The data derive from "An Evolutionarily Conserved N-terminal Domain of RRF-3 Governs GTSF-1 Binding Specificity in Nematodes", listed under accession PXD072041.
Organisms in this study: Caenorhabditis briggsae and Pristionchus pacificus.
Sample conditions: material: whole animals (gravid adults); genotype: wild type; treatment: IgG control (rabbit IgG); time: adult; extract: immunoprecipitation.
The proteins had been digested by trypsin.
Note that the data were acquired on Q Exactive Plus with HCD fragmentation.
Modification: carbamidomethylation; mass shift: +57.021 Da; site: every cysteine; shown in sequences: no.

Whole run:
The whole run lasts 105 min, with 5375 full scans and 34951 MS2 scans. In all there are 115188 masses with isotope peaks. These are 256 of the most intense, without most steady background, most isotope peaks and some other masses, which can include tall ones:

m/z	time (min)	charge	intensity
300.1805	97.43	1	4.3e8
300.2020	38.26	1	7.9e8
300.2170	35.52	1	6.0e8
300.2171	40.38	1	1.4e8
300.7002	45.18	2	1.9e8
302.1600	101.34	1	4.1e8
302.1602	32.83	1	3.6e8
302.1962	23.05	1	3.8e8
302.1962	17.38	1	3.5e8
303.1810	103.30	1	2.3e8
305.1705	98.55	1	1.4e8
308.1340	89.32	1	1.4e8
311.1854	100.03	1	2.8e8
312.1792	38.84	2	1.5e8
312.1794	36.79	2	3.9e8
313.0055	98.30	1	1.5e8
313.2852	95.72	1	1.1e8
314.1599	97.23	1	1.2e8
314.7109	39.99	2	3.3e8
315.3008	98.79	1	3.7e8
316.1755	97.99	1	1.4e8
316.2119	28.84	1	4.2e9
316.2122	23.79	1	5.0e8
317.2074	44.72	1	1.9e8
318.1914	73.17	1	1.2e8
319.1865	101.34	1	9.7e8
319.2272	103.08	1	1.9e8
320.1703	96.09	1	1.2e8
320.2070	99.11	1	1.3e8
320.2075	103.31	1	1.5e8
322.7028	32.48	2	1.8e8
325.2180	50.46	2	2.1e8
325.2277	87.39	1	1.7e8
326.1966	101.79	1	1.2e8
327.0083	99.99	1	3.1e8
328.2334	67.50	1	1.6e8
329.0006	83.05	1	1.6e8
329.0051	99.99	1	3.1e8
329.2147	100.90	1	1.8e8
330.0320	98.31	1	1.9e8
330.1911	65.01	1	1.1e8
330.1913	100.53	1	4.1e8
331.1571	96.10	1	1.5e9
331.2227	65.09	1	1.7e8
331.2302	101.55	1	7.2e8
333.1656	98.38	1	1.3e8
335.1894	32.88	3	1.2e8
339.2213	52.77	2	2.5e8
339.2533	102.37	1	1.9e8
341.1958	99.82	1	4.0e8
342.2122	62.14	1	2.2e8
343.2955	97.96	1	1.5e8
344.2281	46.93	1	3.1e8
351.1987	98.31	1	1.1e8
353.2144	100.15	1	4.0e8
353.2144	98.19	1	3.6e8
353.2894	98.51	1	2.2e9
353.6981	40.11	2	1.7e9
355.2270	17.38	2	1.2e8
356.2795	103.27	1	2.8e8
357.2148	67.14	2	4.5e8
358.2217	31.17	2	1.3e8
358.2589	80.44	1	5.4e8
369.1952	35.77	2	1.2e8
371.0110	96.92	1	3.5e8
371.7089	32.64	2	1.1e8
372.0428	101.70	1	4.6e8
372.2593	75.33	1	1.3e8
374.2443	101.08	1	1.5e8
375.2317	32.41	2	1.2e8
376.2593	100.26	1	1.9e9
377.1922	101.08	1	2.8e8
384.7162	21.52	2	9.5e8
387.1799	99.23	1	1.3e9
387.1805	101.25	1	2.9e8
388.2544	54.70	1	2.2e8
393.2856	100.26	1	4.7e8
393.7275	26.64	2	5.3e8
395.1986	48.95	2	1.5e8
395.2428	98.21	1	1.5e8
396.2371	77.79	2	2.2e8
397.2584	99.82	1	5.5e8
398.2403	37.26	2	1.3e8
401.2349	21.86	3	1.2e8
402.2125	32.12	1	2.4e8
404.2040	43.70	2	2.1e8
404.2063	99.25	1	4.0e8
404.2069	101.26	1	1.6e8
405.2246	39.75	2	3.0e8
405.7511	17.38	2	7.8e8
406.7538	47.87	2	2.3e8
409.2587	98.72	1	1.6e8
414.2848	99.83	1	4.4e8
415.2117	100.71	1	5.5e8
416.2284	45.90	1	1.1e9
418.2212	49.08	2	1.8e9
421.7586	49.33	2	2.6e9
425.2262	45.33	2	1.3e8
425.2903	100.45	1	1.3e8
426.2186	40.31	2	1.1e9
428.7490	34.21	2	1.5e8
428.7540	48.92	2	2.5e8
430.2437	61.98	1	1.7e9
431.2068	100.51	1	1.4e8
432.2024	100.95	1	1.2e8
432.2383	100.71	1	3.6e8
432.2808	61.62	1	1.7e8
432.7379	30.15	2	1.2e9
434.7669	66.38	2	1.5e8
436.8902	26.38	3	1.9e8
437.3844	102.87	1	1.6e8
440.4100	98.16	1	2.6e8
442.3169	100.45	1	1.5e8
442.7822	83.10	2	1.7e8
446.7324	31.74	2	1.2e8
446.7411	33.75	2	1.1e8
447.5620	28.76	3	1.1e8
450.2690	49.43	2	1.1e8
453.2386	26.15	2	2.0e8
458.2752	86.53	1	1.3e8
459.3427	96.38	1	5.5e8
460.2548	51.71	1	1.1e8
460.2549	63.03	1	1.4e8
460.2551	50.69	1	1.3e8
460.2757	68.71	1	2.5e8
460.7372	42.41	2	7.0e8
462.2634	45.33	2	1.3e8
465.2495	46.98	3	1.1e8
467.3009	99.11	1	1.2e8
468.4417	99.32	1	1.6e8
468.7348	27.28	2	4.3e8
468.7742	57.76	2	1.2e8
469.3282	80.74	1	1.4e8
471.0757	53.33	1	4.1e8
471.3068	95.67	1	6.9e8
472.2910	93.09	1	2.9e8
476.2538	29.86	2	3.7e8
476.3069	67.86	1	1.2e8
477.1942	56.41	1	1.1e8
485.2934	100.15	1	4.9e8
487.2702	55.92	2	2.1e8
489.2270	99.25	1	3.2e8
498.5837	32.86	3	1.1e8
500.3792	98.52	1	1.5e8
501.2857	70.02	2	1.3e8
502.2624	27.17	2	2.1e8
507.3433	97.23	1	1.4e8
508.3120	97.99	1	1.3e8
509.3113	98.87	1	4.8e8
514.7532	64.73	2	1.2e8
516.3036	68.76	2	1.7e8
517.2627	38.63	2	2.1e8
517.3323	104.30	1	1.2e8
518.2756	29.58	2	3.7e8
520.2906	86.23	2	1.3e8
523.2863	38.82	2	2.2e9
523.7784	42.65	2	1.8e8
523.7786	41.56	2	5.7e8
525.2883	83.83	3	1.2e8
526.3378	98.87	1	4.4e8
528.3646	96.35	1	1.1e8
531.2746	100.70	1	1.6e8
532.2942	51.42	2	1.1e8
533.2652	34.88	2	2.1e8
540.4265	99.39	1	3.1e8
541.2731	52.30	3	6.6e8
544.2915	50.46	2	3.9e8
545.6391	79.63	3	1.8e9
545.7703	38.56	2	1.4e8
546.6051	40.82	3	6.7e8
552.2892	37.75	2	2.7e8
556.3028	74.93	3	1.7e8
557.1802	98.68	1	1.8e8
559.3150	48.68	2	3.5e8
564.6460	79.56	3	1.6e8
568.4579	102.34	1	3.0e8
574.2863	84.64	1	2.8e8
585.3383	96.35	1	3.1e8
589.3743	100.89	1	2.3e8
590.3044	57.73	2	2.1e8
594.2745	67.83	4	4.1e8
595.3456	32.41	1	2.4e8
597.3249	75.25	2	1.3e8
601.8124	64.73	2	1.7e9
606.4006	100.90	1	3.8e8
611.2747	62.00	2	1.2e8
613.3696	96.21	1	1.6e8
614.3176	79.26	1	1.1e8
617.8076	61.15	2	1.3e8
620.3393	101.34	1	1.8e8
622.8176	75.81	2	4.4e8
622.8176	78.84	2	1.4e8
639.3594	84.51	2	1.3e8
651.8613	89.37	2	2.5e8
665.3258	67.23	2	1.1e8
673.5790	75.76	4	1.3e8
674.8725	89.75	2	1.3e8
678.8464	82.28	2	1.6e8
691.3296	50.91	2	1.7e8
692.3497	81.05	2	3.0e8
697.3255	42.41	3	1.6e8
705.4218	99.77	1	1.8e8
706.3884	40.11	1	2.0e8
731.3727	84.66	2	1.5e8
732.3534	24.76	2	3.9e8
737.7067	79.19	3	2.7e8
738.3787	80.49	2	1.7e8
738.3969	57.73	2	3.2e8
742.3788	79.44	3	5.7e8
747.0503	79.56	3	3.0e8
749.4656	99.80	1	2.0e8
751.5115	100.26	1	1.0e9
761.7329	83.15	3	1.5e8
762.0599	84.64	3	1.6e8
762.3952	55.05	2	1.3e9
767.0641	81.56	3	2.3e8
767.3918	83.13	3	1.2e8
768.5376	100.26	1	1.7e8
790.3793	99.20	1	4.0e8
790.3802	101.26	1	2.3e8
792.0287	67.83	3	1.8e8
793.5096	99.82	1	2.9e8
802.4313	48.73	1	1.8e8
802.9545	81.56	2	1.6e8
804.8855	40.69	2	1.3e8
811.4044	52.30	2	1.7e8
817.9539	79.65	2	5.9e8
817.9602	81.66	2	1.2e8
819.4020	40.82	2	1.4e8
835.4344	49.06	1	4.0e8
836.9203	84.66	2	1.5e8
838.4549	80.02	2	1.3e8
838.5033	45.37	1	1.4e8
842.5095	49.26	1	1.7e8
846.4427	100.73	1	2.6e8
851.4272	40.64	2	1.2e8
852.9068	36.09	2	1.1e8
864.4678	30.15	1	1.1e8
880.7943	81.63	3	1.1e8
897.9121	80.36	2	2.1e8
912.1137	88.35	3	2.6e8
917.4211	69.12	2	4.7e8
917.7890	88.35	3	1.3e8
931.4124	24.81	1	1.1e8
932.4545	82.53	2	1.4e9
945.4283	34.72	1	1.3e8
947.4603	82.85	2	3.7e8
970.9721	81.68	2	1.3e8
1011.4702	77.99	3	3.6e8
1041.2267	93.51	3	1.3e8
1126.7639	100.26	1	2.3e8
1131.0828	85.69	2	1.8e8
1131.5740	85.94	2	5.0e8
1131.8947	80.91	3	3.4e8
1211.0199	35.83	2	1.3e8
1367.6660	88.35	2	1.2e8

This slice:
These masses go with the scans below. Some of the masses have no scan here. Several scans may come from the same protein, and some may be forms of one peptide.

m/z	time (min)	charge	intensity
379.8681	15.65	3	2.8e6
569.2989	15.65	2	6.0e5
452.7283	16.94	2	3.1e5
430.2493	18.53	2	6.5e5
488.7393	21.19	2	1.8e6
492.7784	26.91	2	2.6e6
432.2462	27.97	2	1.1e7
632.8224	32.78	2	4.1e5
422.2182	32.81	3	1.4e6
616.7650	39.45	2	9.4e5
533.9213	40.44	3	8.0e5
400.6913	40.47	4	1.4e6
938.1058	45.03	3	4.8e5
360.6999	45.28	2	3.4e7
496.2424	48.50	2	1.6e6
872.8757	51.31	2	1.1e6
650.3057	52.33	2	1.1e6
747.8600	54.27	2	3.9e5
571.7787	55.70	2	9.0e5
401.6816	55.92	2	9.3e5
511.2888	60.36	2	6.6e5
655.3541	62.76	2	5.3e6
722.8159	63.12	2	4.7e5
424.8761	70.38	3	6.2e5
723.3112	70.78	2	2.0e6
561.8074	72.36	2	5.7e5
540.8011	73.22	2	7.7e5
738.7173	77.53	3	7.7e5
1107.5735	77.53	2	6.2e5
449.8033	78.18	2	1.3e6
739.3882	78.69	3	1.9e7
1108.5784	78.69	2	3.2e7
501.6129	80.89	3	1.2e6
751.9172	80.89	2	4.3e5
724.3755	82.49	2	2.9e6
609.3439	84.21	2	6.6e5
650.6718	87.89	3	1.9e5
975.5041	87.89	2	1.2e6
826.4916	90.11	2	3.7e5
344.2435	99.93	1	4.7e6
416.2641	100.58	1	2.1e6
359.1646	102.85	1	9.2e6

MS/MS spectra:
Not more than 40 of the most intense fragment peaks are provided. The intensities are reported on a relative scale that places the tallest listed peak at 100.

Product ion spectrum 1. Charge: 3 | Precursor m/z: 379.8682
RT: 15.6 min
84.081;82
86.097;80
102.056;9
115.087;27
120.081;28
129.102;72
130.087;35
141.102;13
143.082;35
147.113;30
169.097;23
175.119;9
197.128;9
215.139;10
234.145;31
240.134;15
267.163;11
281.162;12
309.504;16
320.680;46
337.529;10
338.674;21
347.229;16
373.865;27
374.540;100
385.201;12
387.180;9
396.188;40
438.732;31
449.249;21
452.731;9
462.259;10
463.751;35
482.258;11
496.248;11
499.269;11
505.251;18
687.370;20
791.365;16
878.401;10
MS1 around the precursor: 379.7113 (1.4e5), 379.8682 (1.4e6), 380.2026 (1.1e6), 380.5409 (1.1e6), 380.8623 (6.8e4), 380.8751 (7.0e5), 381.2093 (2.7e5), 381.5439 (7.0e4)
Matches: {"FRKEDDISK": "confident"}
Labelled peaks: 147.113 (y1), 234.145 (y2), 347.229 (y3), 462.259 (y4), 281.162 (b4 2+), 338.674 (b5 2+), 791.365 (b6), 396.188 (b6 2+), 452.731 (b7 2+), 496.248 (b8 2+), 129.102 (y1-H2O), 130.087 (y1-NH3), 387.180 (b6-H2O 2+), 373.865 (precursor-H2O 3+), 84.081 (immonium K-NH3), 86.097 (immonium L/I), 102.056 (immonium E), 120.081 (immonium F)

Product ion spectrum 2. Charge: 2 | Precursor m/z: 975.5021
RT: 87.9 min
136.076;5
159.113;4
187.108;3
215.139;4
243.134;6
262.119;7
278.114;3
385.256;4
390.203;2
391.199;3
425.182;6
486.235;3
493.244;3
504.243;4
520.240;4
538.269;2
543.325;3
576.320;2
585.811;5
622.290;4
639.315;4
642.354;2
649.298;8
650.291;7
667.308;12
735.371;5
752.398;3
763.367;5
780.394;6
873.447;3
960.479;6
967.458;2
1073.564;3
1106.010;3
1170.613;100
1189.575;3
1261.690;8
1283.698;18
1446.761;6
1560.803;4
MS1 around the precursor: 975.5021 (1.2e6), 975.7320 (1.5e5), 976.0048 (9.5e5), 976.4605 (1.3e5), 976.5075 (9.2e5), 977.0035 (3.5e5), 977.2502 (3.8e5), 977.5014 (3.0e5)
Matches: {"ELFNYLPLSNTDASPIR": "confident"}
Labelled peaks: 385.256 (y3), 543.325 (y5), 873.447 (y8), 960.479 (y9), 1073.564 (y10), 1170.613 (y11), 585.811 (y11 2+), 1283.698 (y12), 642.354 (y12 2+), 1446.761 (y13), 1560.803 (y14), 243.134 (b2), 390.203 (b3), 504.243 (b4), 667.308 (b5), 780.394 (b6), 486.235 (b4-H2O), 649.298 (b5-H2O), 763.367 (b6-NH3), 215.139 (a2), 639.315 (a5), 752.398 (a6), 262.119 (int FN), 278.114 (int NY), 391.199 (int NYL), 425.182 (int FNY), 538.269 (int LFNY), 136.076 (immonium Y)

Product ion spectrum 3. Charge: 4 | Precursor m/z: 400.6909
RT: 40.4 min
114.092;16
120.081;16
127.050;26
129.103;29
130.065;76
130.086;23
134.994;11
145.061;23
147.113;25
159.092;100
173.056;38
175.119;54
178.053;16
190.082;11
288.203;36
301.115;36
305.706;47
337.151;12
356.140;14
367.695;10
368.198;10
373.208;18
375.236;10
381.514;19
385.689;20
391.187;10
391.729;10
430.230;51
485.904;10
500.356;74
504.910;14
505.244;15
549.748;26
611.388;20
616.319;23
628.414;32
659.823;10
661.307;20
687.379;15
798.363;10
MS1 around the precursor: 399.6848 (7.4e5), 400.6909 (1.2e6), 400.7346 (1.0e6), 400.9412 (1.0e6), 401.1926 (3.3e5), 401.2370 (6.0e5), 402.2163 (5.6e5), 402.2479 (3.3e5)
Matches: {"SGHHIEHWWGPEK": "confident"}
Labelled peaks: 147.113 (y1), 373.208 (y3), 430.230 (y4), 659.823 (y10 2+), 485.904 (y11 3+), 504.910 (y12 3+), 145.061 (b2), 661.307 (b6), 798.363 (b7), 129.103 (y1-H2O), 130.086 (y1-NH3), 127.050 (b2-H2O), 159.092 (immonium W), 505.244 (y12 3+ isotope)

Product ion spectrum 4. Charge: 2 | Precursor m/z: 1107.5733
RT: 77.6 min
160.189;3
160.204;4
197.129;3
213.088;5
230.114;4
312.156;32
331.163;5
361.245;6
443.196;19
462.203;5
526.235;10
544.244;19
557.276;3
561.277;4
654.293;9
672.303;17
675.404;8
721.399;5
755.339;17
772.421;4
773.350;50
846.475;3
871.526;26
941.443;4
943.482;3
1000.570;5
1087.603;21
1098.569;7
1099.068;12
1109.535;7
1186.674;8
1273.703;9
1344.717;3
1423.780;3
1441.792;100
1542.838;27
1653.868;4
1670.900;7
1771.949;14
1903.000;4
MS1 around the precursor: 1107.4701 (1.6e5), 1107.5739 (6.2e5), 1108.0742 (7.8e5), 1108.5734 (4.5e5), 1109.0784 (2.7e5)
Matches: {"D[-18.0106]VVM[+15.9949]TQTPASVSEPVGGTVTIK": "fairly confident"}
Labelled peaks: 361.245 (y3), 675.404 (y7), 871.526 (y9), 1000.570 (y10), 1087.603 (y11), 1186.674 (y12), 1273.703 (y13), 1441.792 (y15), 721.399 (y15 2+), 1542.838 (y16), 1670.900 (y17), 1771.949 (y18), 443.196 (b4), 544.244 (b5), 672.303 (b6), 773.350 (b7), 941.443 (b9), 1423.780 (y15-H2O), 1653.868 (y17-NH3), 526.235 (b5-H2O), 654.293 (b6-H2O), 755.339 (b7-H2O), 1109.535 (b11-H2O), 1098.569 (precursor-H2O 2+), 1099.068 (precursor-NH3 2+), 197.129 (int PV), 230.114 (int TQ), 331.163 (int TQT)

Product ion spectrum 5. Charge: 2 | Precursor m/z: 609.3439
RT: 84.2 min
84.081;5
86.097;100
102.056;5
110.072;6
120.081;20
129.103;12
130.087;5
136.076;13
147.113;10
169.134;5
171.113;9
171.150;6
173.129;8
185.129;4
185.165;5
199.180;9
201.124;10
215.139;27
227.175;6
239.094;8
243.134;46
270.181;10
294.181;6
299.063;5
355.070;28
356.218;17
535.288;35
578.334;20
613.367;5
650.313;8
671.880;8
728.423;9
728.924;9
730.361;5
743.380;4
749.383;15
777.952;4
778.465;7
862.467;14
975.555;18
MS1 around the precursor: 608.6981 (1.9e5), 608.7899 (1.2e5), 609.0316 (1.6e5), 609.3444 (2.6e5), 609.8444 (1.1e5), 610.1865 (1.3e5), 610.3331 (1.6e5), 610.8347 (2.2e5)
Matches: {"IELLVDPGSFK": "confident"}
Labelled peaks: 147.113 (y1), 294.181 (y2), 535.288 (y5), 650.313 (y6), 749.383 (y7), 862.467 (y8), 975.555 (y9), 243.134 (b2), 356.218 (b3), 129.103 (y1-H2O), 130.087 (y1-NH3), 215.139 (a2), 199.180 (int LL-CO), 227.175 (int LL), 84.081 (immonium K-NH3), 86.097 (immonium L/I), 102.056 (immonium E), 120.081 (immonium F)

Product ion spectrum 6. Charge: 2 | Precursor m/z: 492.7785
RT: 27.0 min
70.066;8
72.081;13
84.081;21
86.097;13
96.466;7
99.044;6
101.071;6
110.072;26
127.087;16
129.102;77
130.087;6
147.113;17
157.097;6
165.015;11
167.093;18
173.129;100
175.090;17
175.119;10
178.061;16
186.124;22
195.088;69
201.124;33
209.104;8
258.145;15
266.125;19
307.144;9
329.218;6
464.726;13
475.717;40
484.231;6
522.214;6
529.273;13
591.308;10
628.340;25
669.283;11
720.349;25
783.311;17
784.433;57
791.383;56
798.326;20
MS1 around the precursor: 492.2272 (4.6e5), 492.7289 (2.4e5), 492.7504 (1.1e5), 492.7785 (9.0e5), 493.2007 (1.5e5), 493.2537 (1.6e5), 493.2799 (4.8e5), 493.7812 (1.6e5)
Matches: {"TVGVVGNNPK": "confident"}
Labelled peaks: 147.113 (y1), 529.273 (y5), 628.340 (y6), 784.433 (y8), 201.124 (b2), 258.145 (b3), 129.102 (y1-H2O), 130.087 (y1-NH3), 173.129 (a2), 70.066 (immonium P), 72.081 (immonium V), 84.081 (immonium K-NH3)

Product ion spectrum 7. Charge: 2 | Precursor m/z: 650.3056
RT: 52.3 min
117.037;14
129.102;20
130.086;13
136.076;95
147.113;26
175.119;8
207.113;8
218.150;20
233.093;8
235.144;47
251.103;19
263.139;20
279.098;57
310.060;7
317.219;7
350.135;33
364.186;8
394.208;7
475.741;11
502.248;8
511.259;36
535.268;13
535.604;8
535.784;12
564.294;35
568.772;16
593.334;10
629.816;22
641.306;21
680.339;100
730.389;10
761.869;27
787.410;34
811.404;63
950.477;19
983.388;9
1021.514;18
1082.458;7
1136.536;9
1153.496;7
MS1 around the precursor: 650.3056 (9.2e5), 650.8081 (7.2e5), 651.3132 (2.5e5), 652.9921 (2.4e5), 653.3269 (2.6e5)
Matches: {"YDASM[+15.9949]QVDRAK": "tentative"}
Labelled peaks: 147.113 (y1), 218.150 (y2), 950.477 (y8), 475.741 (y8 2+), 1021.514 (y9), 511.259 (y9 2+), 1136.536 (y10), 568.772 (y10 2+), 279.098 (b2), 350.135 (b3), 1082.458 (b9), 1153.496 (b10), 129.102 (y1-H2O), 130.086 (y1-NH3), 251.103 (a2), 136.076 (immonium Y)

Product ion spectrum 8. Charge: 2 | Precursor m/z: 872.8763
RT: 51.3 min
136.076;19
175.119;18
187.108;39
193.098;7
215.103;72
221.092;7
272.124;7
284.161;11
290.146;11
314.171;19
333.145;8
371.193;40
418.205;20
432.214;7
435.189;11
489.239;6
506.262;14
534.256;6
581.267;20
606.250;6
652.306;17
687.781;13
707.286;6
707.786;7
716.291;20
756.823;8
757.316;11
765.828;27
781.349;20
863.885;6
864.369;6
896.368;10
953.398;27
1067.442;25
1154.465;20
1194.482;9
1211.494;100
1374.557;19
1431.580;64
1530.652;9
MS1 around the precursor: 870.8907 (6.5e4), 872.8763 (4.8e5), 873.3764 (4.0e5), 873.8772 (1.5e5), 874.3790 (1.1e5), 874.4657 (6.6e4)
Matches: {"DVVGYGSNGDEAYQDR": "confident"}
Labelled peaks: 175.119 (y1), 290.146 (y2), 418.205 (y3), 581.267 (y4), 652.306 (y5), 781.349 (y6), 896.368 (y7), 953.398 (y8), 1067.442 (y9), 1154.465 (y10), 1211.494 (y11), 606.250 (y11 2+), 1374.557 (y12), 687.781 (y12 2+), 1431.580 (y13), 716.291 (y13 2+), 1530.652 (y14), 765.828 (y14 2+), 215.103 (b2), 314.171 (b3), 371.193 (b4), 534.256 (b5), 707.286 (y13-H2O 2+), 707.786 (y13-NH3 2+), 756.823 (y14-H2O 2+), 757.316 (y14-NH3 2+), 187.108 (a2), 506.262 (a5), 864.369 (precursor-NH3 2+), 193.098 (int GY-CO), 221.092 (int GY), 136.076 (immonium Y)

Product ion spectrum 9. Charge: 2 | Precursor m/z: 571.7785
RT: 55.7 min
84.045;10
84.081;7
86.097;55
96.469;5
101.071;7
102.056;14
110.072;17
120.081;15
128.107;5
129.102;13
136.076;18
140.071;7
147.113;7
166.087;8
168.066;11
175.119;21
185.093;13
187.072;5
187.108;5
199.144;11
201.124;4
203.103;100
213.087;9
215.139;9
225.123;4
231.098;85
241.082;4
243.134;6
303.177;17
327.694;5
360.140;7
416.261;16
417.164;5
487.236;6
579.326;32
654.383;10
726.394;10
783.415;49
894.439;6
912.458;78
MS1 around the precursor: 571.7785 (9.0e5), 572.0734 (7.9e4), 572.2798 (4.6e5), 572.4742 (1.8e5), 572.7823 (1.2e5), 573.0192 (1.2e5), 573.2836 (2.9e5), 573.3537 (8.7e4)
Matches: {"TEEGFYIQR": "confident"}
Labelled peaks: 175.119 (y1), 303.177 (y2), 416.261 (y3), 579.326 (y4), 726.394 (y5), 783.415 (y6), 912.458 (y7), 231.098 (b2), 360.140 (b3), 417.164 (b4), 894.439 (y7-H2O), 213.087 (b2-H2O), 203.103 (a2), 187.072 (int EG), 84.045 (immonium E-H2O), 86.097 (immonium L/I), 101.071 (immonium Q), 102.056 (immonium E), 120.081 (immonium F), 136.076 (immonium Y)

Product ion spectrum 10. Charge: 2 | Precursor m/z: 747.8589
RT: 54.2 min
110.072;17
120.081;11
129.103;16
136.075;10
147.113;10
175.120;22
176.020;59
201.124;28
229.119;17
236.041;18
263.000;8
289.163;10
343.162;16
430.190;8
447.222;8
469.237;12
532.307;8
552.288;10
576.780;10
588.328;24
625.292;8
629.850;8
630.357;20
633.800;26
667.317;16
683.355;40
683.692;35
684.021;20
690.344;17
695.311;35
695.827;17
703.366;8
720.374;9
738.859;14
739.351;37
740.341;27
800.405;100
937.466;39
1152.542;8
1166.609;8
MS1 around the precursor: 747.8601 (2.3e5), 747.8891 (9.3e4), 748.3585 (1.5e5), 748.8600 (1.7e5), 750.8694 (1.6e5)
Matches: {"DINSQHPDWINR": "confident"}
Labelled peaks: 175.120 (y1), 289.163 (y2), 588.328 (y4), 800.405 (y6), 937.466 (y7), 469.237 (y7 2+), 1152.542 (y9), 576.780 (y9 2+), 633.800 (y10 2+), 690.344 (y11 2+), 229.119 (b2), 343.162 (b3), 430.190 (b4), 695.311 (b6), 625.292 (y10-NH3 2+), 201.124 (a2), 667.317 (a6), 738.859 (precursor-H2O 2+), 739.351 (precursor-NH3 2+), 110.072 (immonium H)

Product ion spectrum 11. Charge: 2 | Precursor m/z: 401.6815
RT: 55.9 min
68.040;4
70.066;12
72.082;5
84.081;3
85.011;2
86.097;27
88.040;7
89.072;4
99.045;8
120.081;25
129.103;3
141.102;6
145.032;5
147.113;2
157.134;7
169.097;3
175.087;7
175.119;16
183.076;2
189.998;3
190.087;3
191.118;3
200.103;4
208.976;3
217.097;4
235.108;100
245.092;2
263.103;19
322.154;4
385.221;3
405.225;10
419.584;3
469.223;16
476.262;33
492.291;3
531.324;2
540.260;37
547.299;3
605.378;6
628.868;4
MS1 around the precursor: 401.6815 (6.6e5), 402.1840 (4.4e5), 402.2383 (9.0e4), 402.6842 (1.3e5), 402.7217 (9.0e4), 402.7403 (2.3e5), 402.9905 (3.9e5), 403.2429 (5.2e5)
Matches: not identified

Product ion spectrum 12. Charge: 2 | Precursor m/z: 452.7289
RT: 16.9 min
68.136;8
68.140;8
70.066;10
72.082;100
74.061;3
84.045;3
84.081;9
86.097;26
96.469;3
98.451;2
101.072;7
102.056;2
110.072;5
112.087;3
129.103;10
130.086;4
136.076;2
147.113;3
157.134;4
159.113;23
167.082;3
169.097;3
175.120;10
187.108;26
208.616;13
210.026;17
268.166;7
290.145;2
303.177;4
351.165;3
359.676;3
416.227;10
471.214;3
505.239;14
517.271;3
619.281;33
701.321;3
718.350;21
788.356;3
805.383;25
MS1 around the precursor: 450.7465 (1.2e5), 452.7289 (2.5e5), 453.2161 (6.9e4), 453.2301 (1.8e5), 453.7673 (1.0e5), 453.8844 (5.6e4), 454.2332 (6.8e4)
Matches: {"VSVNSQDR": "confident"}
Labelled peaks: 175.120 (y1), 290.145 (y2), 505.239 (y4), 619.281 (y5), 718.350 (y6), 359.676 (y6 2+), 805.383 (y7), 187.108 (b2), 701.321 (y6-NH3), 351.165 (y6-NH3 2+), 788.356 (y7-NH3), 169.097 (b2-H2O), 268.166 (b3-H2O), 159.113 (a2), 72.082 (immonium V), 84.045 (immonium Q-NH3), 101.072 (immonium Q), 112.087 (immonium R-NH3)

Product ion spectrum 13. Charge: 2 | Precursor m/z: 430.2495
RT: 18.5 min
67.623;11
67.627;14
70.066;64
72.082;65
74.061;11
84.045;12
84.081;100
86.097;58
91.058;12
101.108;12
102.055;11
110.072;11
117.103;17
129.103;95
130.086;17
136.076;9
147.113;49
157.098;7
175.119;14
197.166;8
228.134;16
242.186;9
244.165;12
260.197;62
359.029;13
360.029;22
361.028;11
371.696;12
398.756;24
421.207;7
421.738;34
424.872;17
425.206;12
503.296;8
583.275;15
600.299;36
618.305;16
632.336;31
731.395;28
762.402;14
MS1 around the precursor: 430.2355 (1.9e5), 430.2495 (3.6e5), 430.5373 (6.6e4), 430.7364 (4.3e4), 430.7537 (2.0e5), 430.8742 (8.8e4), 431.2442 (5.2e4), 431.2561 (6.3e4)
Matches: {"KLENDLK": "fairly confident"}
Labelled peaks: 147.113 (y1), 260.197 (y2), 618.305 (y5), 731.395 (y6), 242.186 (b2), 600.299 (b5), 129.103 (y1-H2O), 130.086 (y1-NH3), 583.275 (b5-NH3), 101.108 (a1), 421.738 (precursor-NH3 2+), 84.045 (immonium E-H2O), 84.081 (immonium K-NH3), 86.097 (immonium L/I), 102.055 (immonium E)

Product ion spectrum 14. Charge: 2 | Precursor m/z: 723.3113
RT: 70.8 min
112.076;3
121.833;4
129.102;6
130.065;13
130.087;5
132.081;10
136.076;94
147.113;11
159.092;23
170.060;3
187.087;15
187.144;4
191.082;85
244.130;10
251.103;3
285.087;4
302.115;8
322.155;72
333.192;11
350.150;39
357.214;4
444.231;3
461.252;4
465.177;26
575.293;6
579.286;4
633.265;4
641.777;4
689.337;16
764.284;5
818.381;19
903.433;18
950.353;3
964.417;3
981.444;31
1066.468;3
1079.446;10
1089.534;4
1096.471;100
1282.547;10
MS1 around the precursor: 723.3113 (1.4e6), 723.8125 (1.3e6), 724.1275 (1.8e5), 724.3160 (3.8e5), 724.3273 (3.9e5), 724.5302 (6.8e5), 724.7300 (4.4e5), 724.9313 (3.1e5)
Matches: {"YWDYENNQWK": "confident"}
Labelled peaks: 147.113 (y1), 333.192 (y2), 461.252 (y3), 575.293 (y4), 689.337 (y5), 818.381 (y6), 981.444 (y7), 1096.471 (y8), 1282.547 (y9), 641.777 (y9 2+), 350.150 (b2), 465.177 (b3), 129.102 (y1-H2O), 130.087 (y1-NH3), 964.417 (y7-NH3), 1079.446 (y8-NH3), 633.265 (y9-NH3 2+), 322.155 (a2), 302.115 (int WD), 136.076 (immonium Y), 159.092 (immonium W)

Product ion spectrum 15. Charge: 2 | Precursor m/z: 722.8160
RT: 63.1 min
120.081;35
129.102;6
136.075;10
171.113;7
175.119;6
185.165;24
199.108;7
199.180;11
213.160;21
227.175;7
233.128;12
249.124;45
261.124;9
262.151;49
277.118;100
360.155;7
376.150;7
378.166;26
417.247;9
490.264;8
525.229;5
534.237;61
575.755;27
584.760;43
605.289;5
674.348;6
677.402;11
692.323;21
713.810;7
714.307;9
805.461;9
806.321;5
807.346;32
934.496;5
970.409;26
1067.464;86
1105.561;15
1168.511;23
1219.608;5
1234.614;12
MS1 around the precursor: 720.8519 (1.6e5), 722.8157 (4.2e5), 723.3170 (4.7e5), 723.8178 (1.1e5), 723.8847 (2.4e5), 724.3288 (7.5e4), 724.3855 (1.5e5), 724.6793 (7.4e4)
Matches: {"FETPYDSDIDSR": "confident"}
Labelled peaks: 175.119 (y1), 262.151 (y2), 490.264 (y4), 605.289 (y5), 692.323 (y6), 807.346 (y7), 970.409 (y8), 1067.464 (y9), 534.237 (y9 2+), 1168.511 (y10), 584.760 (y10 2+), 277.118 (b2), 378.166 (b3), 525.229 (y9-H2O 2+), 575.755 (y10-H2O 2+), 360.155 (b3-H2O), 249.124 (a2), 713.810 (precursor-H2O 2+), 714.307 (precursor-NH3 2+), 171.113 (int TP-CO), 199.108 (int TP), 233.128 (int PY-CO), 261.124 (int PY), 376.150 (int PYD), 120.081 (immonium F), 136.075 (immonium Y)

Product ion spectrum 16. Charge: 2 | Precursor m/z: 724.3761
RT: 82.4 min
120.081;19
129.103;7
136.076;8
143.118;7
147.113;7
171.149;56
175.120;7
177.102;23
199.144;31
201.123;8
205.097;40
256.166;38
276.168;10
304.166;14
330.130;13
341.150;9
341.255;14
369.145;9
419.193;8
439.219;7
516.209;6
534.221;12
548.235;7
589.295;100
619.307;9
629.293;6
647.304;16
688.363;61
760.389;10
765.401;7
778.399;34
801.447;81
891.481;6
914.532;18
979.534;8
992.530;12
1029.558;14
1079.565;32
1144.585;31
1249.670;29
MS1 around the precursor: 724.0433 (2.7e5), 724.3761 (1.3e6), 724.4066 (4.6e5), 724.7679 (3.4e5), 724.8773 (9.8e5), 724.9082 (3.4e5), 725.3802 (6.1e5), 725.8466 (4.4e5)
Matches: {"GFVDDIIVPSETR": "confident"}
Labelled peaks: 175.120 (y1), 276.168 (y2), 589.295 (y5), 688.363 (y6), 801.447 (y7), 914.532 (y8), 1029.558 (y9), 1144.585 (y10), 205.097 (b2), 304.166 (b3), 419.193 (b4), 534.221 (b5), 647.304 (b6), 760.389 (b7), 516.209 (b5-H2O), 629.293 (b6-H2O), 177.102 (a2), 619.307 (a6), 330.130 (int VDD), 120.081 (immonium F)

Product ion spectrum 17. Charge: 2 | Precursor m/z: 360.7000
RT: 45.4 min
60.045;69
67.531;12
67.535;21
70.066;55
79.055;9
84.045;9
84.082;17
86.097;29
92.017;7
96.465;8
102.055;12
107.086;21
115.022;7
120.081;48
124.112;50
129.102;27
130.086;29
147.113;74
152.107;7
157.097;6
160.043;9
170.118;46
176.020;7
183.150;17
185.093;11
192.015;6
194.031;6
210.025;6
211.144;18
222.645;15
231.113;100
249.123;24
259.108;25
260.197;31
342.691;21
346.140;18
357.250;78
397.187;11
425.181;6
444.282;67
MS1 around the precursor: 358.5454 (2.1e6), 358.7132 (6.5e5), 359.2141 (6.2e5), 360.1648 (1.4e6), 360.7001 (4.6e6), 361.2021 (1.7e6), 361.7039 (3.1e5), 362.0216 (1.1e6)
Matches: unknown

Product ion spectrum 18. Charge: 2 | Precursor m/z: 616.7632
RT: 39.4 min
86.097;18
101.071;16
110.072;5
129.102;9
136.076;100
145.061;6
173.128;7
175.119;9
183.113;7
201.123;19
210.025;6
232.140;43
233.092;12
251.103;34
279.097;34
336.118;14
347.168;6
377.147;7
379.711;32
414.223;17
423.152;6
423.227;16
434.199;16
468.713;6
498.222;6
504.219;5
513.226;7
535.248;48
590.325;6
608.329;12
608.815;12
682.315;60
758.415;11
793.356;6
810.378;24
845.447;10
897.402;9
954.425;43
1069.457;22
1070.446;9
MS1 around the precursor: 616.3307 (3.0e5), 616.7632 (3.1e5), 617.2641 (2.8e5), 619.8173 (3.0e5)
Matches: {"YDGSQFTSDGR": "confident"}
Labelled peaks: 175.119 (y1), 232.140 (y2), 347.168 (y3), 434.199 (y4), 535.248 (y5), 682.315 (y6), 810.378 (y7), 897.402 (y8), 954.425 (y9), 1069.457 (y10), 279.097 (b2), 336.118 (b3), 423.152 (b4), 793.356 (y7-NH3), 468.713 (y9-H2O 2+), 251.103 (a2), 145.061 (int GS), 101.071 (immonium Q), 136.076 (immonium Y)

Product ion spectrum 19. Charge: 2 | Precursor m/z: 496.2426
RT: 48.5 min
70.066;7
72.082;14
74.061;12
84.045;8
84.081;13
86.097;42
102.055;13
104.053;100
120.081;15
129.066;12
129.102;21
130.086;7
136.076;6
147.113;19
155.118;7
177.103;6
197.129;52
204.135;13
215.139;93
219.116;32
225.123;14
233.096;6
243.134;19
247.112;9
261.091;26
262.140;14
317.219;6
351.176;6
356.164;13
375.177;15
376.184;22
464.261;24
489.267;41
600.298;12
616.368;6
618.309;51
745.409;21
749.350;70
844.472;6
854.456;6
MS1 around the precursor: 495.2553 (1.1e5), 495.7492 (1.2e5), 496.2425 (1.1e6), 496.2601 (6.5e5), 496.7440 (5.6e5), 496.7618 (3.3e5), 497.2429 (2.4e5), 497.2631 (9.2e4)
Matches: {"EIMELNDK": "confident"}
Labelled peaks: 147.113 (y1), 262.140 (y2), 376.184 (y3), 489.267 (y4), 618.309 (y5), 749.350 (y6), 375.177 (y6 2+), 243.134 (b2), 129.102 (y1-H2O), 130.086 (y1-NH3), 600.298 (y5-H2O), 225.123 (b2-H2O), 356.164 (b3-H2O), 102.055 (a1), 215.139 (a2), 233.096 (int ME-CO), 261.091 (int ME), 84.045 (immonium E-H2O), 84.081 (immonium K-NH3), 86.097 (immonium L/I), 104.053 (immonium M)

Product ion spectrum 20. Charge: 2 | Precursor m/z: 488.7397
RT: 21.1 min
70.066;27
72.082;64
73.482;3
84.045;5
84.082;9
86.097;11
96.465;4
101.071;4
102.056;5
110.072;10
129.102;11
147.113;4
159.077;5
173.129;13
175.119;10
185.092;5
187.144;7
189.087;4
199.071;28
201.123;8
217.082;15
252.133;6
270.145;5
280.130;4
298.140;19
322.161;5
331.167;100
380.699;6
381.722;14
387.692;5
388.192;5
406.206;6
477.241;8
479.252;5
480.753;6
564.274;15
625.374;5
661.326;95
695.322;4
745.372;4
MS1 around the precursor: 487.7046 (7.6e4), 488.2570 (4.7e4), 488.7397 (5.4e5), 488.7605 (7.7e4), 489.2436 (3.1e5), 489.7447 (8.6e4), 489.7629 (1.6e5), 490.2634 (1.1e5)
Matches: {"ESVPSASGSR": "confident"}
Labelled peaks: 175.119 (y1), 406.206 (y4), 477.241 (y5), 564.274 (y6), 661.326 (y7), 331.167 (y7 2+), 380.699 (y8 2+), 217.082 (b2), 388.192 (y4-H2O), 322.161 (y7-H2O 2+), 199.071 (b2-H2O), 298.140 (b3-H2O), 102.056 (a1), 189.087 (a2), 159.077 (int SA), 185.092 (int PS), 70.066 (immonium P), 72.082 (immonium V), 84.045 (immonium E-H2O)

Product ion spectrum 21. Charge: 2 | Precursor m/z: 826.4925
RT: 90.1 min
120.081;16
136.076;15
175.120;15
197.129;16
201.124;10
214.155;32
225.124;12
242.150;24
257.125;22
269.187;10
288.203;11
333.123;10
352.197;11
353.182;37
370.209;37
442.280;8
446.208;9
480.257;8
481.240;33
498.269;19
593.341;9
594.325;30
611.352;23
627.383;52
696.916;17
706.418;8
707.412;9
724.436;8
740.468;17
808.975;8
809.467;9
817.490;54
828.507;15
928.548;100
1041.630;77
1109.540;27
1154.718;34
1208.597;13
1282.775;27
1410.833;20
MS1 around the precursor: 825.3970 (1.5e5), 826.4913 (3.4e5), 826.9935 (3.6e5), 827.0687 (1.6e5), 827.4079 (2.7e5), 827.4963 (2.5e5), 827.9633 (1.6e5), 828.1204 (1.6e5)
Matches: {"QIQQLITSLPEIIR": "confident"}
Labelled peaks: 175.120 (y1), 288.203 (y2), 627.383 (y5), 740.468 (y6), 928.548 (y8), 1041.630 (y9), 1154.718 (y10), 1282.775 (y11), 1410.833 (y12), 242.150 (b2), 370.209 (b3), 498.269 (b4), 611.352 (b5), 724.436 (b6), 696.916 (y12-H2O 2+), 225.124 (b2-NH3), 352.197 (b3-H2O), 353.182 (b3-NH3), 480.257 (b4-H2O), 481.240 (b4-NH3), 593.341 (b5-H2O), 594.325 (b5-NH3), 707.412 (b6-NH3), 214.155 (a2), 817.490 (precursor-H2O 2+), 201.124 (int SL), 257.125 (int QQ)

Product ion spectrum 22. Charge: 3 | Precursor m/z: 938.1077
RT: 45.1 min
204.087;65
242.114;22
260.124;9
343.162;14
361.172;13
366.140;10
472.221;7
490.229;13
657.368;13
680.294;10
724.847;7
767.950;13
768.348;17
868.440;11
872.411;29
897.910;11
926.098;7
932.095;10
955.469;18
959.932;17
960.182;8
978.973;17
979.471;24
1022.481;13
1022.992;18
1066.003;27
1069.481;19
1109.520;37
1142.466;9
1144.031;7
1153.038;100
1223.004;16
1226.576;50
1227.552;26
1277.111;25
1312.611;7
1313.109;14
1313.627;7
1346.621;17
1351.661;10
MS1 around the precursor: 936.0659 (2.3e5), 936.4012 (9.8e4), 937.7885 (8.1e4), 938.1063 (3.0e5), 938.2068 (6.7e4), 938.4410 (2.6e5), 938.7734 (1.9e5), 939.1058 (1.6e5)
Matches: unknown

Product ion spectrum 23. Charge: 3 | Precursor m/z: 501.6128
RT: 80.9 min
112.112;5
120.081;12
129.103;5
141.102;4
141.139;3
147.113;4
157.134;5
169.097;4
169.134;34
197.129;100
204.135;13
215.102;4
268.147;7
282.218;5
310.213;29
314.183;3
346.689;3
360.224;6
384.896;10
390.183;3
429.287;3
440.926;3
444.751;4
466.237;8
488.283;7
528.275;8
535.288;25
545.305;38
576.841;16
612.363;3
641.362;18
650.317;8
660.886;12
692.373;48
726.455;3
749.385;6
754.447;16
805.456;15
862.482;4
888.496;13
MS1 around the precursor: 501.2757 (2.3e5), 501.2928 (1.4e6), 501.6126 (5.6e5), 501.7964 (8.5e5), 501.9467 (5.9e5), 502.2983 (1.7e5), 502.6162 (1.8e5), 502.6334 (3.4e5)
Relative to scan 5, this peptide measures about 285.14 Da heavier. Recurring here: scan 5's y1, y5, y6 and y7. Moved by the same mass: scan 5's b2 to 528.275 (b4 here), b3 to 641.362 (b5 here).
Matches: {"ERIELLVDPGSFK": "confident"}
Labelled peaks: 147.113 (y1), 535.288 (y5), 268.147 (y5 2+), 650.317 (y6), 749.385 (y7), 488.283 (y9 2+), 528.275 (b4), 641.362 (b5), 754.447 (b6), 129.103 (y1-H2O), 726.455 (a6), 120.081 (immonium F)

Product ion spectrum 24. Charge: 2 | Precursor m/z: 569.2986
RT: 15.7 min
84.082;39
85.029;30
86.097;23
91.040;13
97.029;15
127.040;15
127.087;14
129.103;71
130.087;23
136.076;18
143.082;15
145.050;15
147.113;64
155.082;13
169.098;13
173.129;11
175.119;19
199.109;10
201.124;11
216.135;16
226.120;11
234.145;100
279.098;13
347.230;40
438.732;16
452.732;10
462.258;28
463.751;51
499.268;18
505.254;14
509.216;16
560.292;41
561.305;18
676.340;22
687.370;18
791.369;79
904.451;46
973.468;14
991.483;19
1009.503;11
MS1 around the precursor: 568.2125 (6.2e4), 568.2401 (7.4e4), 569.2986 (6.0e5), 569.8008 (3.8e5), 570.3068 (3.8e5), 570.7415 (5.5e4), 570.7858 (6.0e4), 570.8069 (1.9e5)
The same neutral mass as scan 1, in a different charge state and at about the same time. Shared peaks include scan 1's b6, b7 2+, y1, y2, y3 and y4.
Matches: {"FRKEDDISK": "confident"}
Labelled peaks: 147.113 (y1), 234.145 (y2), 347.230 (y3), 462.258 (y4), 676.340 (b5), 791.369 (b6), 904.451 (b7), 452.732 (b7 2+), 991.483 (b8), 129.103 (y1-H2O), 130.087 (y1-NH3), 216.135 (y2-H2O), 973.468 (b8-H2O), 560.292 (precursor-H2O 2+), 173.129 (int IS-CO), 201.124 (int IS), 84.082 (immonium K-NH3), 86.097 (immonium L/I)

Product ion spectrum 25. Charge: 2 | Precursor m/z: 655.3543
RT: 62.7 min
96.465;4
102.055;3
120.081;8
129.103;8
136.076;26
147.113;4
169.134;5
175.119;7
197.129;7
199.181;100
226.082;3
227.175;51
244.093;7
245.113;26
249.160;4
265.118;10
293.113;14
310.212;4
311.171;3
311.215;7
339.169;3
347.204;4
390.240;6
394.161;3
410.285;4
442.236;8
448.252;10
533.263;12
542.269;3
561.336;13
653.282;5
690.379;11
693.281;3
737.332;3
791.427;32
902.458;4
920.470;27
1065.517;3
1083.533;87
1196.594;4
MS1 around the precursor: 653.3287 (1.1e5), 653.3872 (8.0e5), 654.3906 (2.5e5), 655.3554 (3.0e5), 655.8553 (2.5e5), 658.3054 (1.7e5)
Matches: {"IIYETEITTAR": "confident"}
Labelled peaks: 175.119 (y1), 347.204 (y3), 448.252 (y4), 561.336 (y5), 690.379 (y6), 791.427 (y7), 920.470 (y8), 1083.533 (y9), 542.269 (y9 2+), 227.175 (b2), 390.240 (b3), 902.458 (y8-H2O), 1065.517 (y9-H2O), 533.263 (y9-H2O 2+), 199.181 (a2), 265.118 (int YE-CO), 293.113 (int YE), 394.161 (int YET), 102.055 (immonium E), 136.076 (immonium Y)

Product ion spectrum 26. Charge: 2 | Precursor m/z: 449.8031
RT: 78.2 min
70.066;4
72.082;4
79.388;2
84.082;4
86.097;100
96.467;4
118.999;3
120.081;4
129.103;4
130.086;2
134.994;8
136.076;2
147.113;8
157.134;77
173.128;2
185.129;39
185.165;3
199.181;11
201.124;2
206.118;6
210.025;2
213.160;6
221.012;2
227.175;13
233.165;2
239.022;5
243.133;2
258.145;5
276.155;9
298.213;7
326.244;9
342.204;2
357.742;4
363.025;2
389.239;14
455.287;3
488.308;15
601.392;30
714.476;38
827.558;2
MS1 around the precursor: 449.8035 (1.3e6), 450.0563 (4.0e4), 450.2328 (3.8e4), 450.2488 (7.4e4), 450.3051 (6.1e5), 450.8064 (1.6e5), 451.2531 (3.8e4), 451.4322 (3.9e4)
Matches: {"ALILVIEK": "confident"}
Labelled peaks: 147.113 (y1), 276.155 (y2), 389.239 (y3), 488.308 (y4), 601.392 (y5), 714.476 (y6), 357.742 (y6 2+), 827.558 (y7), 185.129 (b2), 298.213 (b3), 129.103 (y1-H2O), 130.086 (y1-NH3), 258.145 (y2-H2O), 157.134 (a2), 185.165 (int LV-CO), 199.181 (int LI-CO), 213.160 (int LV), 227.175 (int LI), 243.133 (int IE), 326.244 (int ILV), 342.204 (int VIE), 455.287 (int LVIE), 72.082 (immonium V), 84.082 (immonium K-NH3), 86.097 (immonium L/I)

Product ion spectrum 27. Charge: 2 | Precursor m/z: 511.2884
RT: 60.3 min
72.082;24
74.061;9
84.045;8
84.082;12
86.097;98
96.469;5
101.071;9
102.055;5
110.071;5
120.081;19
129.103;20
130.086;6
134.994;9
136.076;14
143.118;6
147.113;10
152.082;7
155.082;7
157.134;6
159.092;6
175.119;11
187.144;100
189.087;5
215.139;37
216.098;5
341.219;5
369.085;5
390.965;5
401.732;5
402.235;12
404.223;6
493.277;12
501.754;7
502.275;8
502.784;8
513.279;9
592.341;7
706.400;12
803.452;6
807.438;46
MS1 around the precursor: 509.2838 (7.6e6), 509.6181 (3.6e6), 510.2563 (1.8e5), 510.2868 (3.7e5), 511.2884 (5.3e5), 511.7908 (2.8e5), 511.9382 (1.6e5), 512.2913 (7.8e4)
Matches: {"TLTNVFQAK": "confident"}
Labelled peaks: 147.113 (y1), 493.277 (y4), 592.341 (y5), 807.438 (y7), 404.223 (y7 2+), 215.139 (b2), 129.103 (y1-H2O), 130.086 (y1-NH3), 74.061 (a1), 187.144 (a2), 216.098 (int TN), 72.082 (immonium V), 84.045 (immonium Q-NH3), 84.082 (immonium K-NH3), 86.097 (immonium L/I), 101.071 (immonium Q), 120.081 (immonium F)

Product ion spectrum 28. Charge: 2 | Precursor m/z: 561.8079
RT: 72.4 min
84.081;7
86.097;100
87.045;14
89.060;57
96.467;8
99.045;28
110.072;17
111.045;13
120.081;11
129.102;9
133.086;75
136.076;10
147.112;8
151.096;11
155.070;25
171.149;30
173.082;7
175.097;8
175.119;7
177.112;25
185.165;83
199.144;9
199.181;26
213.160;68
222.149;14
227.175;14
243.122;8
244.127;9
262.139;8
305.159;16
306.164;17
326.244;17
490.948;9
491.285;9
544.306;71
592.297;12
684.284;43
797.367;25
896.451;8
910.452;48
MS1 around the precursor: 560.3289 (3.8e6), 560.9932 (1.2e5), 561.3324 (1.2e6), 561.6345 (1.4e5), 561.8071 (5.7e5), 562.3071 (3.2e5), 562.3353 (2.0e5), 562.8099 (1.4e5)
Matches: {"LVLIGYDSDK": "confident"}
Labelled peaks: 147.112 (y1), 262.139 (y2), 684.284 (y6), 797.367 (y7), 910.452 (y8), 213.160 (b2), 326.244 (b3), 129.102 (y1-H2O), 244.127 (y2-H2O), 185.165 (a2), 199.181 (int LI-CO), 227.175 (int LI), 84.081 (immonium K-NH3), 86.097 (immonium L/I), 136.076 (immonium Y)

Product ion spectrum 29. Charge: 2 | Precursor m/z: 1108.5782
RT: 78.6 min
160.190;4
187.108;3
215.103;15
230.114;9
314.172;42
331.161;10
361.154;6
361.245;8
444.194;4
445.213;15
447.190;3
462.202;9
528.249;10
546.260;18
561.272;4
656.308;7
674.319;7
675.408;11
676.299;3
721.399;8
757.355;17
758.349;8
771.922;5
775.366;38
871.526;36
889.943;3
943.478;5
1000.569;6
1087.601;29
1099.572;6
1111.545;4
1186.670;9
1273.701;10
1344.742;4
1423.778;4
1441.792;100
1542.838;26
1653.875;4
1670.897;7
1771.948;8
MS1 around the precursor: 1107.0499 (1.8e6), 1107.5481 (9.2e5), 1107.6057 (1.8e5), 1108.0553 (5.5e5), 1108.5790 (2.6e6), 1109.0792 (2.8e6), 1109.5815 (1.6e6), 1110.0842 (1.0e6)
Relative to scan 4, this peptide measures about 2.01 Da heavier. The peaks in common include that scan's y11, y12, y13, y15, y15 2+, y16, y17 and y18. Shifted by that mass: that scan's b4 to 445.213, b5 to 546.260, b6 to 674.319, b7 to 775.366.
Matches: {"DVVMTQTPASVSEPVGGTVTIK": "confident"}
Labelled peaks: 361.245 (y3), 675.408 (y7), 871.526 (y9), 1000.569 (y10), 1087.601 (y11), 1186.670 (y12), 1273.701 (y13), 1344.742 (y14), 1441.792 (y15), 721.399 (y15 2+), 1542.838 (y16), 771.922 (y16 2+), 1670.897 (y17), 1771.948 (y18), 215.103 (b2), 314.172 (b3), 445.213 (b4), 546.260 (b5), 674.319 (b6), 775.366 (b7), 1423.778 (y15-H2O), 1653.875 (y17-NH3), 943.478 (y19-NH3 2+), 528.249 (b5-H2O), 656.308 (b6-H2O), 757.355 (b7-H2O), 1111.545 (b11-H2O), 187.108 (a2), 1099.572 (precursor-H2O 2+), 230.114 (int TQ), 331.161 (int TQT), 361.154 (int MTQ), 462.202 (int MTQT)

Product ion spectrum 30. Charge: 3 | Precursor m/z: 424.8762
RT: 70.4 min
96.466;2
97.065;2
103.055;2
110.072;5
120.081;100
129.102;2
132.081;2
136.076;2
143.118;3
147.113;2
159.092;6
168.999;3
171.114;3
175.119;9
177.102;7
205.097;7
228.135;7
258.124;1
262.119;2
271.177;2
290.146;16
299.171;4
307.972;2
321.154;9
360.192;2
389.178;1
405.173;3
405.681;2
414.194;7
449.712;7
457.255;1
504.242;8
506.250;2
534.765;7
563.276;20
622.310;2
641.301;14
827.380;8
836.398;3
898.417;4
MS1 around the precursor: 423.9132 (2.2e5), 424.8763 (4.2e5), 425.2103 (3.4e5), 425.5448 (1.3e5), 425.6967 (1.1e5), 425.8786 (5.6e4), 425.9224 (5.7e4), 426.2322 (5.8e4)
Matches: {"FGGLAWHVDDR": "confident"}
Labelled peaks: 175.119 (y1), 290.146 (y2), 405.173 (y3), 504.242 (y4), 641.301 (y5), 321.154 (y5 2+), 827.380 (y6), 414.194 (y6 2+), 898.417 (y7), 449.712 (y7 2+), 506.250 (y8 2+), 534.765 (y9 2+), 563.276 (y10 2+), 205.097 (b2), 262.119 (b3), 405.681 (y6-NH3 2+), 177.102 (a2), 143.118 (int GL-CO), 171.114 (int GL), 228.135 (int GGL), 258.124 (int AW), 299.171 (int GGLA), 110.072 (immonium H), 120.081 (immonium F), 159.092 (immonium W)

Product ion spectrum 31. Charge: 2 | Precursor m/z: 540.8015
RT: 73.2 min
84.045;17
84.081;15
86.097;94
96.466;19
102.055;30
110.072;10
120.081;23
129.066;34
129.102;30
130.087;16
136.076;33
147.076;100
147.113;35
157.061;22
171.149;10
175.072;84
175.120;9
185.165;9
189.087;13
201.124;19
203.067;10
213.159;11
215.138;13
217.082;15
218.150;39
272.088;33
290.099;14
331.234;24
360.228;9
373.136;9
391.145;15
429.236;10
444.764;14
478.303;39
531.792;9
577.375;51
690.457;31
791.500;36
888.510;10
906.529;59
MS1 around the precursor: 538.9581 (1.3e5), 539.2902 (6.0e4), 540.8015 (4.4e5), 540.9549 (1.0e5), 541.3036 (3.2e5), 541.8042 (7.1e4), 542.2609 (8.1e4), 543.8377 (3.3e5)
Matches: {"SSDTLVFIAK": "confident"}
Labelled peaks: 147.113 (y1), 218.150 (y2), 331.234 (y3), 478.303 (y4), 577.375 (y5), 690.457 (y6), 791.500 (y7), 906.529 (y8), 175.072 (b2), 290.099 (b3), 391.145 (b4), 129.102 (y1-H2O), 130.087 (y1-NH3), 201.124 (y2-NH3), 888.510 (y8-H2O), 444.764 (y8-H2O 2+), 157.061 (b2-H2O), 272.088 (b3-H2O), 373.136 (b4-H2O), 147.076 (a2), 531.792 (precursor-H2O 2+), 185.165 (int LV-CO), 189.087 (int DT-CO), 203.067 (int SD), 213.159 (int LV), 215.138 (int TL), 217.082 (int DT), 360.228 (int LVF), 429.236 (int DTLV), 84.081 (immonium K-NH3), 86.097 (immonium L/I), 120.081 (immonium F)

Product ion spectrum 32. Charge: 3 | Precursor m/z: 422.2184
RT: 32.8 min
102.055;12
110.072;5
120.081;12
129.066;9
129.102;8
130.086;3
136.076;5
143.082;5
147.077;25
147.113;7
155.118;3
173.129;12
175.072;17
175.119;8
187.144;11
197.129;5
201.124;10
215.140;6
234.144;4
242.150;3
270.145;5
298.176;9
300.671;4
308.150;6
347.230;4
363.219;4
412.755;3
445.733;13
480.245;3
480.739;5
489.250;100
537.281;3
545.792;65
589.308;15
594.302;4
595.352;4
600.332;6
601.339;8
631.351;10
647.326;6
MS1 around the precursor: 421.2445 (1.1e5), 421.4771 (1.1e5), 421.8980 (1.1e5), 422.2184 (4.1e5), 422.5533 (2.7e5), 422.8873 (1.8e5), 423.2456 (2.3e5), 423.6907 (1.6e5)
Matches: {"SSISSRPNFNR": "confident"}
Labelled peaks: 175.119 (y1), 647.326 (y5), 445.733 (y7 2+), 489.250 (y8 2+), 545.792 (y9 2+), 589.308 (y10 2+), 175.072 (b2), 480.245 (y8-H2O 2+), 480.739 (y8-NH3 2+), 537.281 (y9-NH3 2+), 270.145 (b3-H2O), 147.077 (a2), 173.129 (int SI-CO), 201.124 (int SI), 120.081 (immonium F)

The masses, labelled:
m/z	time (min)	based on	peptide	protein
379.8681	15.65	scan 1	FRKEDDISK	Cytochrome c oxidase subunit 4 (A0A2A6BMN4)
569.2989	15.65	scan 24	FRKEDDISK	Cytochrome c oxidase subunit 4 (A0A2A6BMN4)
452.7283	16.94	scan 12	VSVNSQDR	C-type lectin (A0A2A6CIB2)
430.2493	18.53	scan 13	KLENDLK	IF rod domain-containing protein (A0A2A6B335)
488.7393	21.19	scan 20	ESVPSASGSR	IF rod domain-containing protein (A0A2A6B335)
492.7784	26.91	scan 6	TVGVVGNNPK	Propionyl-CoA carboxylase beta chain, mitochondrial (A0A2A6BFY4)
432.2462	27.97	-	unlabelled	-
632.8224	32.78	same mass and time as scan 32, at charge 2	SSISSRPNFNR	IF rod domain-containing protein (A0A2A6B335)
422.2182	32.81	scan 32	SSISSRPNFNR	IF rod domain-containing protein (A0A2A6B335)
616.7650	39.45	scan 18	YDGSQFTSDGR	C-type lectin (A0A2A6CIB2)
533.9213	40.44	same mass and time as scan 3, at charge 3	SGHHIEHWWGPEK	Cytochrome c oxidase subunit 4 (A0A2A6BMN4)
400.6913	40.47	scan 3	SGHHIEHWWGPEK	Cytochrome c oxidase subunit 4 (A0A2A6BMN4)
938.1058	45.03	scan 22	unlabelled	-
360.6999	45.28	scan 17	unlabelled	-
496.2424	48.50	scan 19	EIMELNDK	IF rod domain-containing protein (A0A2A6B335)
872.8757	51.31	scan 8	DVVGYGSNGDEAYQDR	Cytochrome c oxidase subunit 4 (A0A2A6BMN4)
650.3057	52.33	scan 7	YDASM[+15.9949]QVDRAK (only a guess)	-
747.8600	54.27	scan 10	DINSQHPDWINR	C-type lectin (A0A2A6CIB2)
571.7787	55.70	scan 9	TEEGFYIQR	C-type lectin (A0A2A6CIB2)
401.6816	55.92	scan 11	unlabelled	-
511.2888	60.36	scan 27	TLTNVFQAK	C-type lectin (A0A2A6CIB2)
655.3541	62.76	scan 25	IIYETEITTAR	IF rod domain-containing protein (A0A2A6B335)
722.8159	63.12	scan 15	FETPYDSDIDSR	C-type lectin (A0A2A6CIB2)
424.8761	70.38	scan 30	FGGLAWHVDDR	C-type lectin (A0A2A6CIB2)
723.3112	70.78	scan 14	YWDYENNQWK	Cytochrome c oxidase subunit 4 (A0A2A6BMN4)
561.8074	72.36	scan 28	LVLIGYDSDK	C-type lectin (A0A2A6CIB2)
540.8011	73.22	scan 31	SSDTLVFIAK	C-type lectin (A0A2A6CIB2)
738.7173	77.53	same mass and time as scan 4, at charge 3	D[-18.0106]VVM[+15.9949]TQTPASVSEPVGGTVTIK	-
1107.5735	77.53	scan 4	D[-18.0106]VVM[+15.9949]TQTPASVSEPVGGTVTIK	-
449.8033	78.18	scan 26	ALILVIEK	C-type lectin (A0A2A6CIB2)
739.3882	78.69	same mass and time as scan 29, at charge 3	DVVMTQTPASVSEPVGGTVTIK	-
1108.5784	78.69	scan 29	DVVMTQTPASVSEPVGGTVTIK	-
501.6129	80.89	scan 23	ERIELLVDPGSFK	Propionyl-CoA carboxylase beta chain, mitochondrial (A0A2A6BFY4)
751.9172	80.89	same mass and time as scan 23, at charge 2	ERIELLVDPGSFK	Propionyl-CoA carboxylase beta chain, mitochondrial (A0A2A6BFY4)
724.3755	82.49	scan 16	GFVDDIIVPSETR	Propionyl-CoA carboxylase beta chain, mitochondrial (A0A2A6BFY4)
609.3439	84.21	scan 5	IELLVDPGSFK	Propionyl-CoA carboxylase beta chain, mitochondrial (A0A2A6BFY4)
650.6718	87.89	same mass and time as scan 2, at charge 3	ELFNYLPLSNTDASPIR	Propionyl-CoA carboxylase beta chain, mitochondrial (A0A2A6BFY4)
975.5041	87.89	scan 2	ELFNYLPLSNTDASPIR	Propionyl-CoA carboxylase beta chain, mitochondrial (A0A2A6BFY4)
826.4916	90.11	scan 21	QIQQLITSLPEIIR	C-type lectin (A0A2A6CIB2)
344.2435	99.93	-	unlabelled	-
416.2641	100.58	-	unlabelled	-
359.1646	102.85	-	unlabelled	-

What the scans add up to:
- Scans 1, 3, 8, 14 and 24: 4 peptides of Cytochrome c oxidase subunit 4 (WBGene00274081, A0A2A6BMN4, Pristionchus pacificus). These scans cover residues 28-40, 45-60, 70-78 and 177-186 of its 187 residues.
- Scans 2, 5, 6, 16 and 23: 5 peptides of Propionyl-CoA carboxylase beta chain, mitochondrial (WBGene00113315, A0A2A6BFY4, Pristionchus pacificus). These scans cover residues 68-80, 271-287, 349-358 and 499-511 of its 538 residues.
- Scans 9, 10, 12, 15, 18, 21, 26, 27, 28, 30 and 31: 11 peptides of C-type lectin (WBGene00104126, A0A2A6CIB2, Pristionchus pacificus). These scans cover residues 981-991, 1033-1042, 1209-1217, 1318-1353, 1444-1452, 1548-1558, 1896-1903, 2160-2167 and 2239-2250 of its 2541 residues.
- Scans 13, 19, 20, 25 and 32: 5 peptides of IF rod domain-containing protein (WBGene00281434, A0A2A6B335, Pristionchus pacificus). These scans cover residues 62-72, 77-86, 126-133, 150-156 and 171-181 of its 216 residues.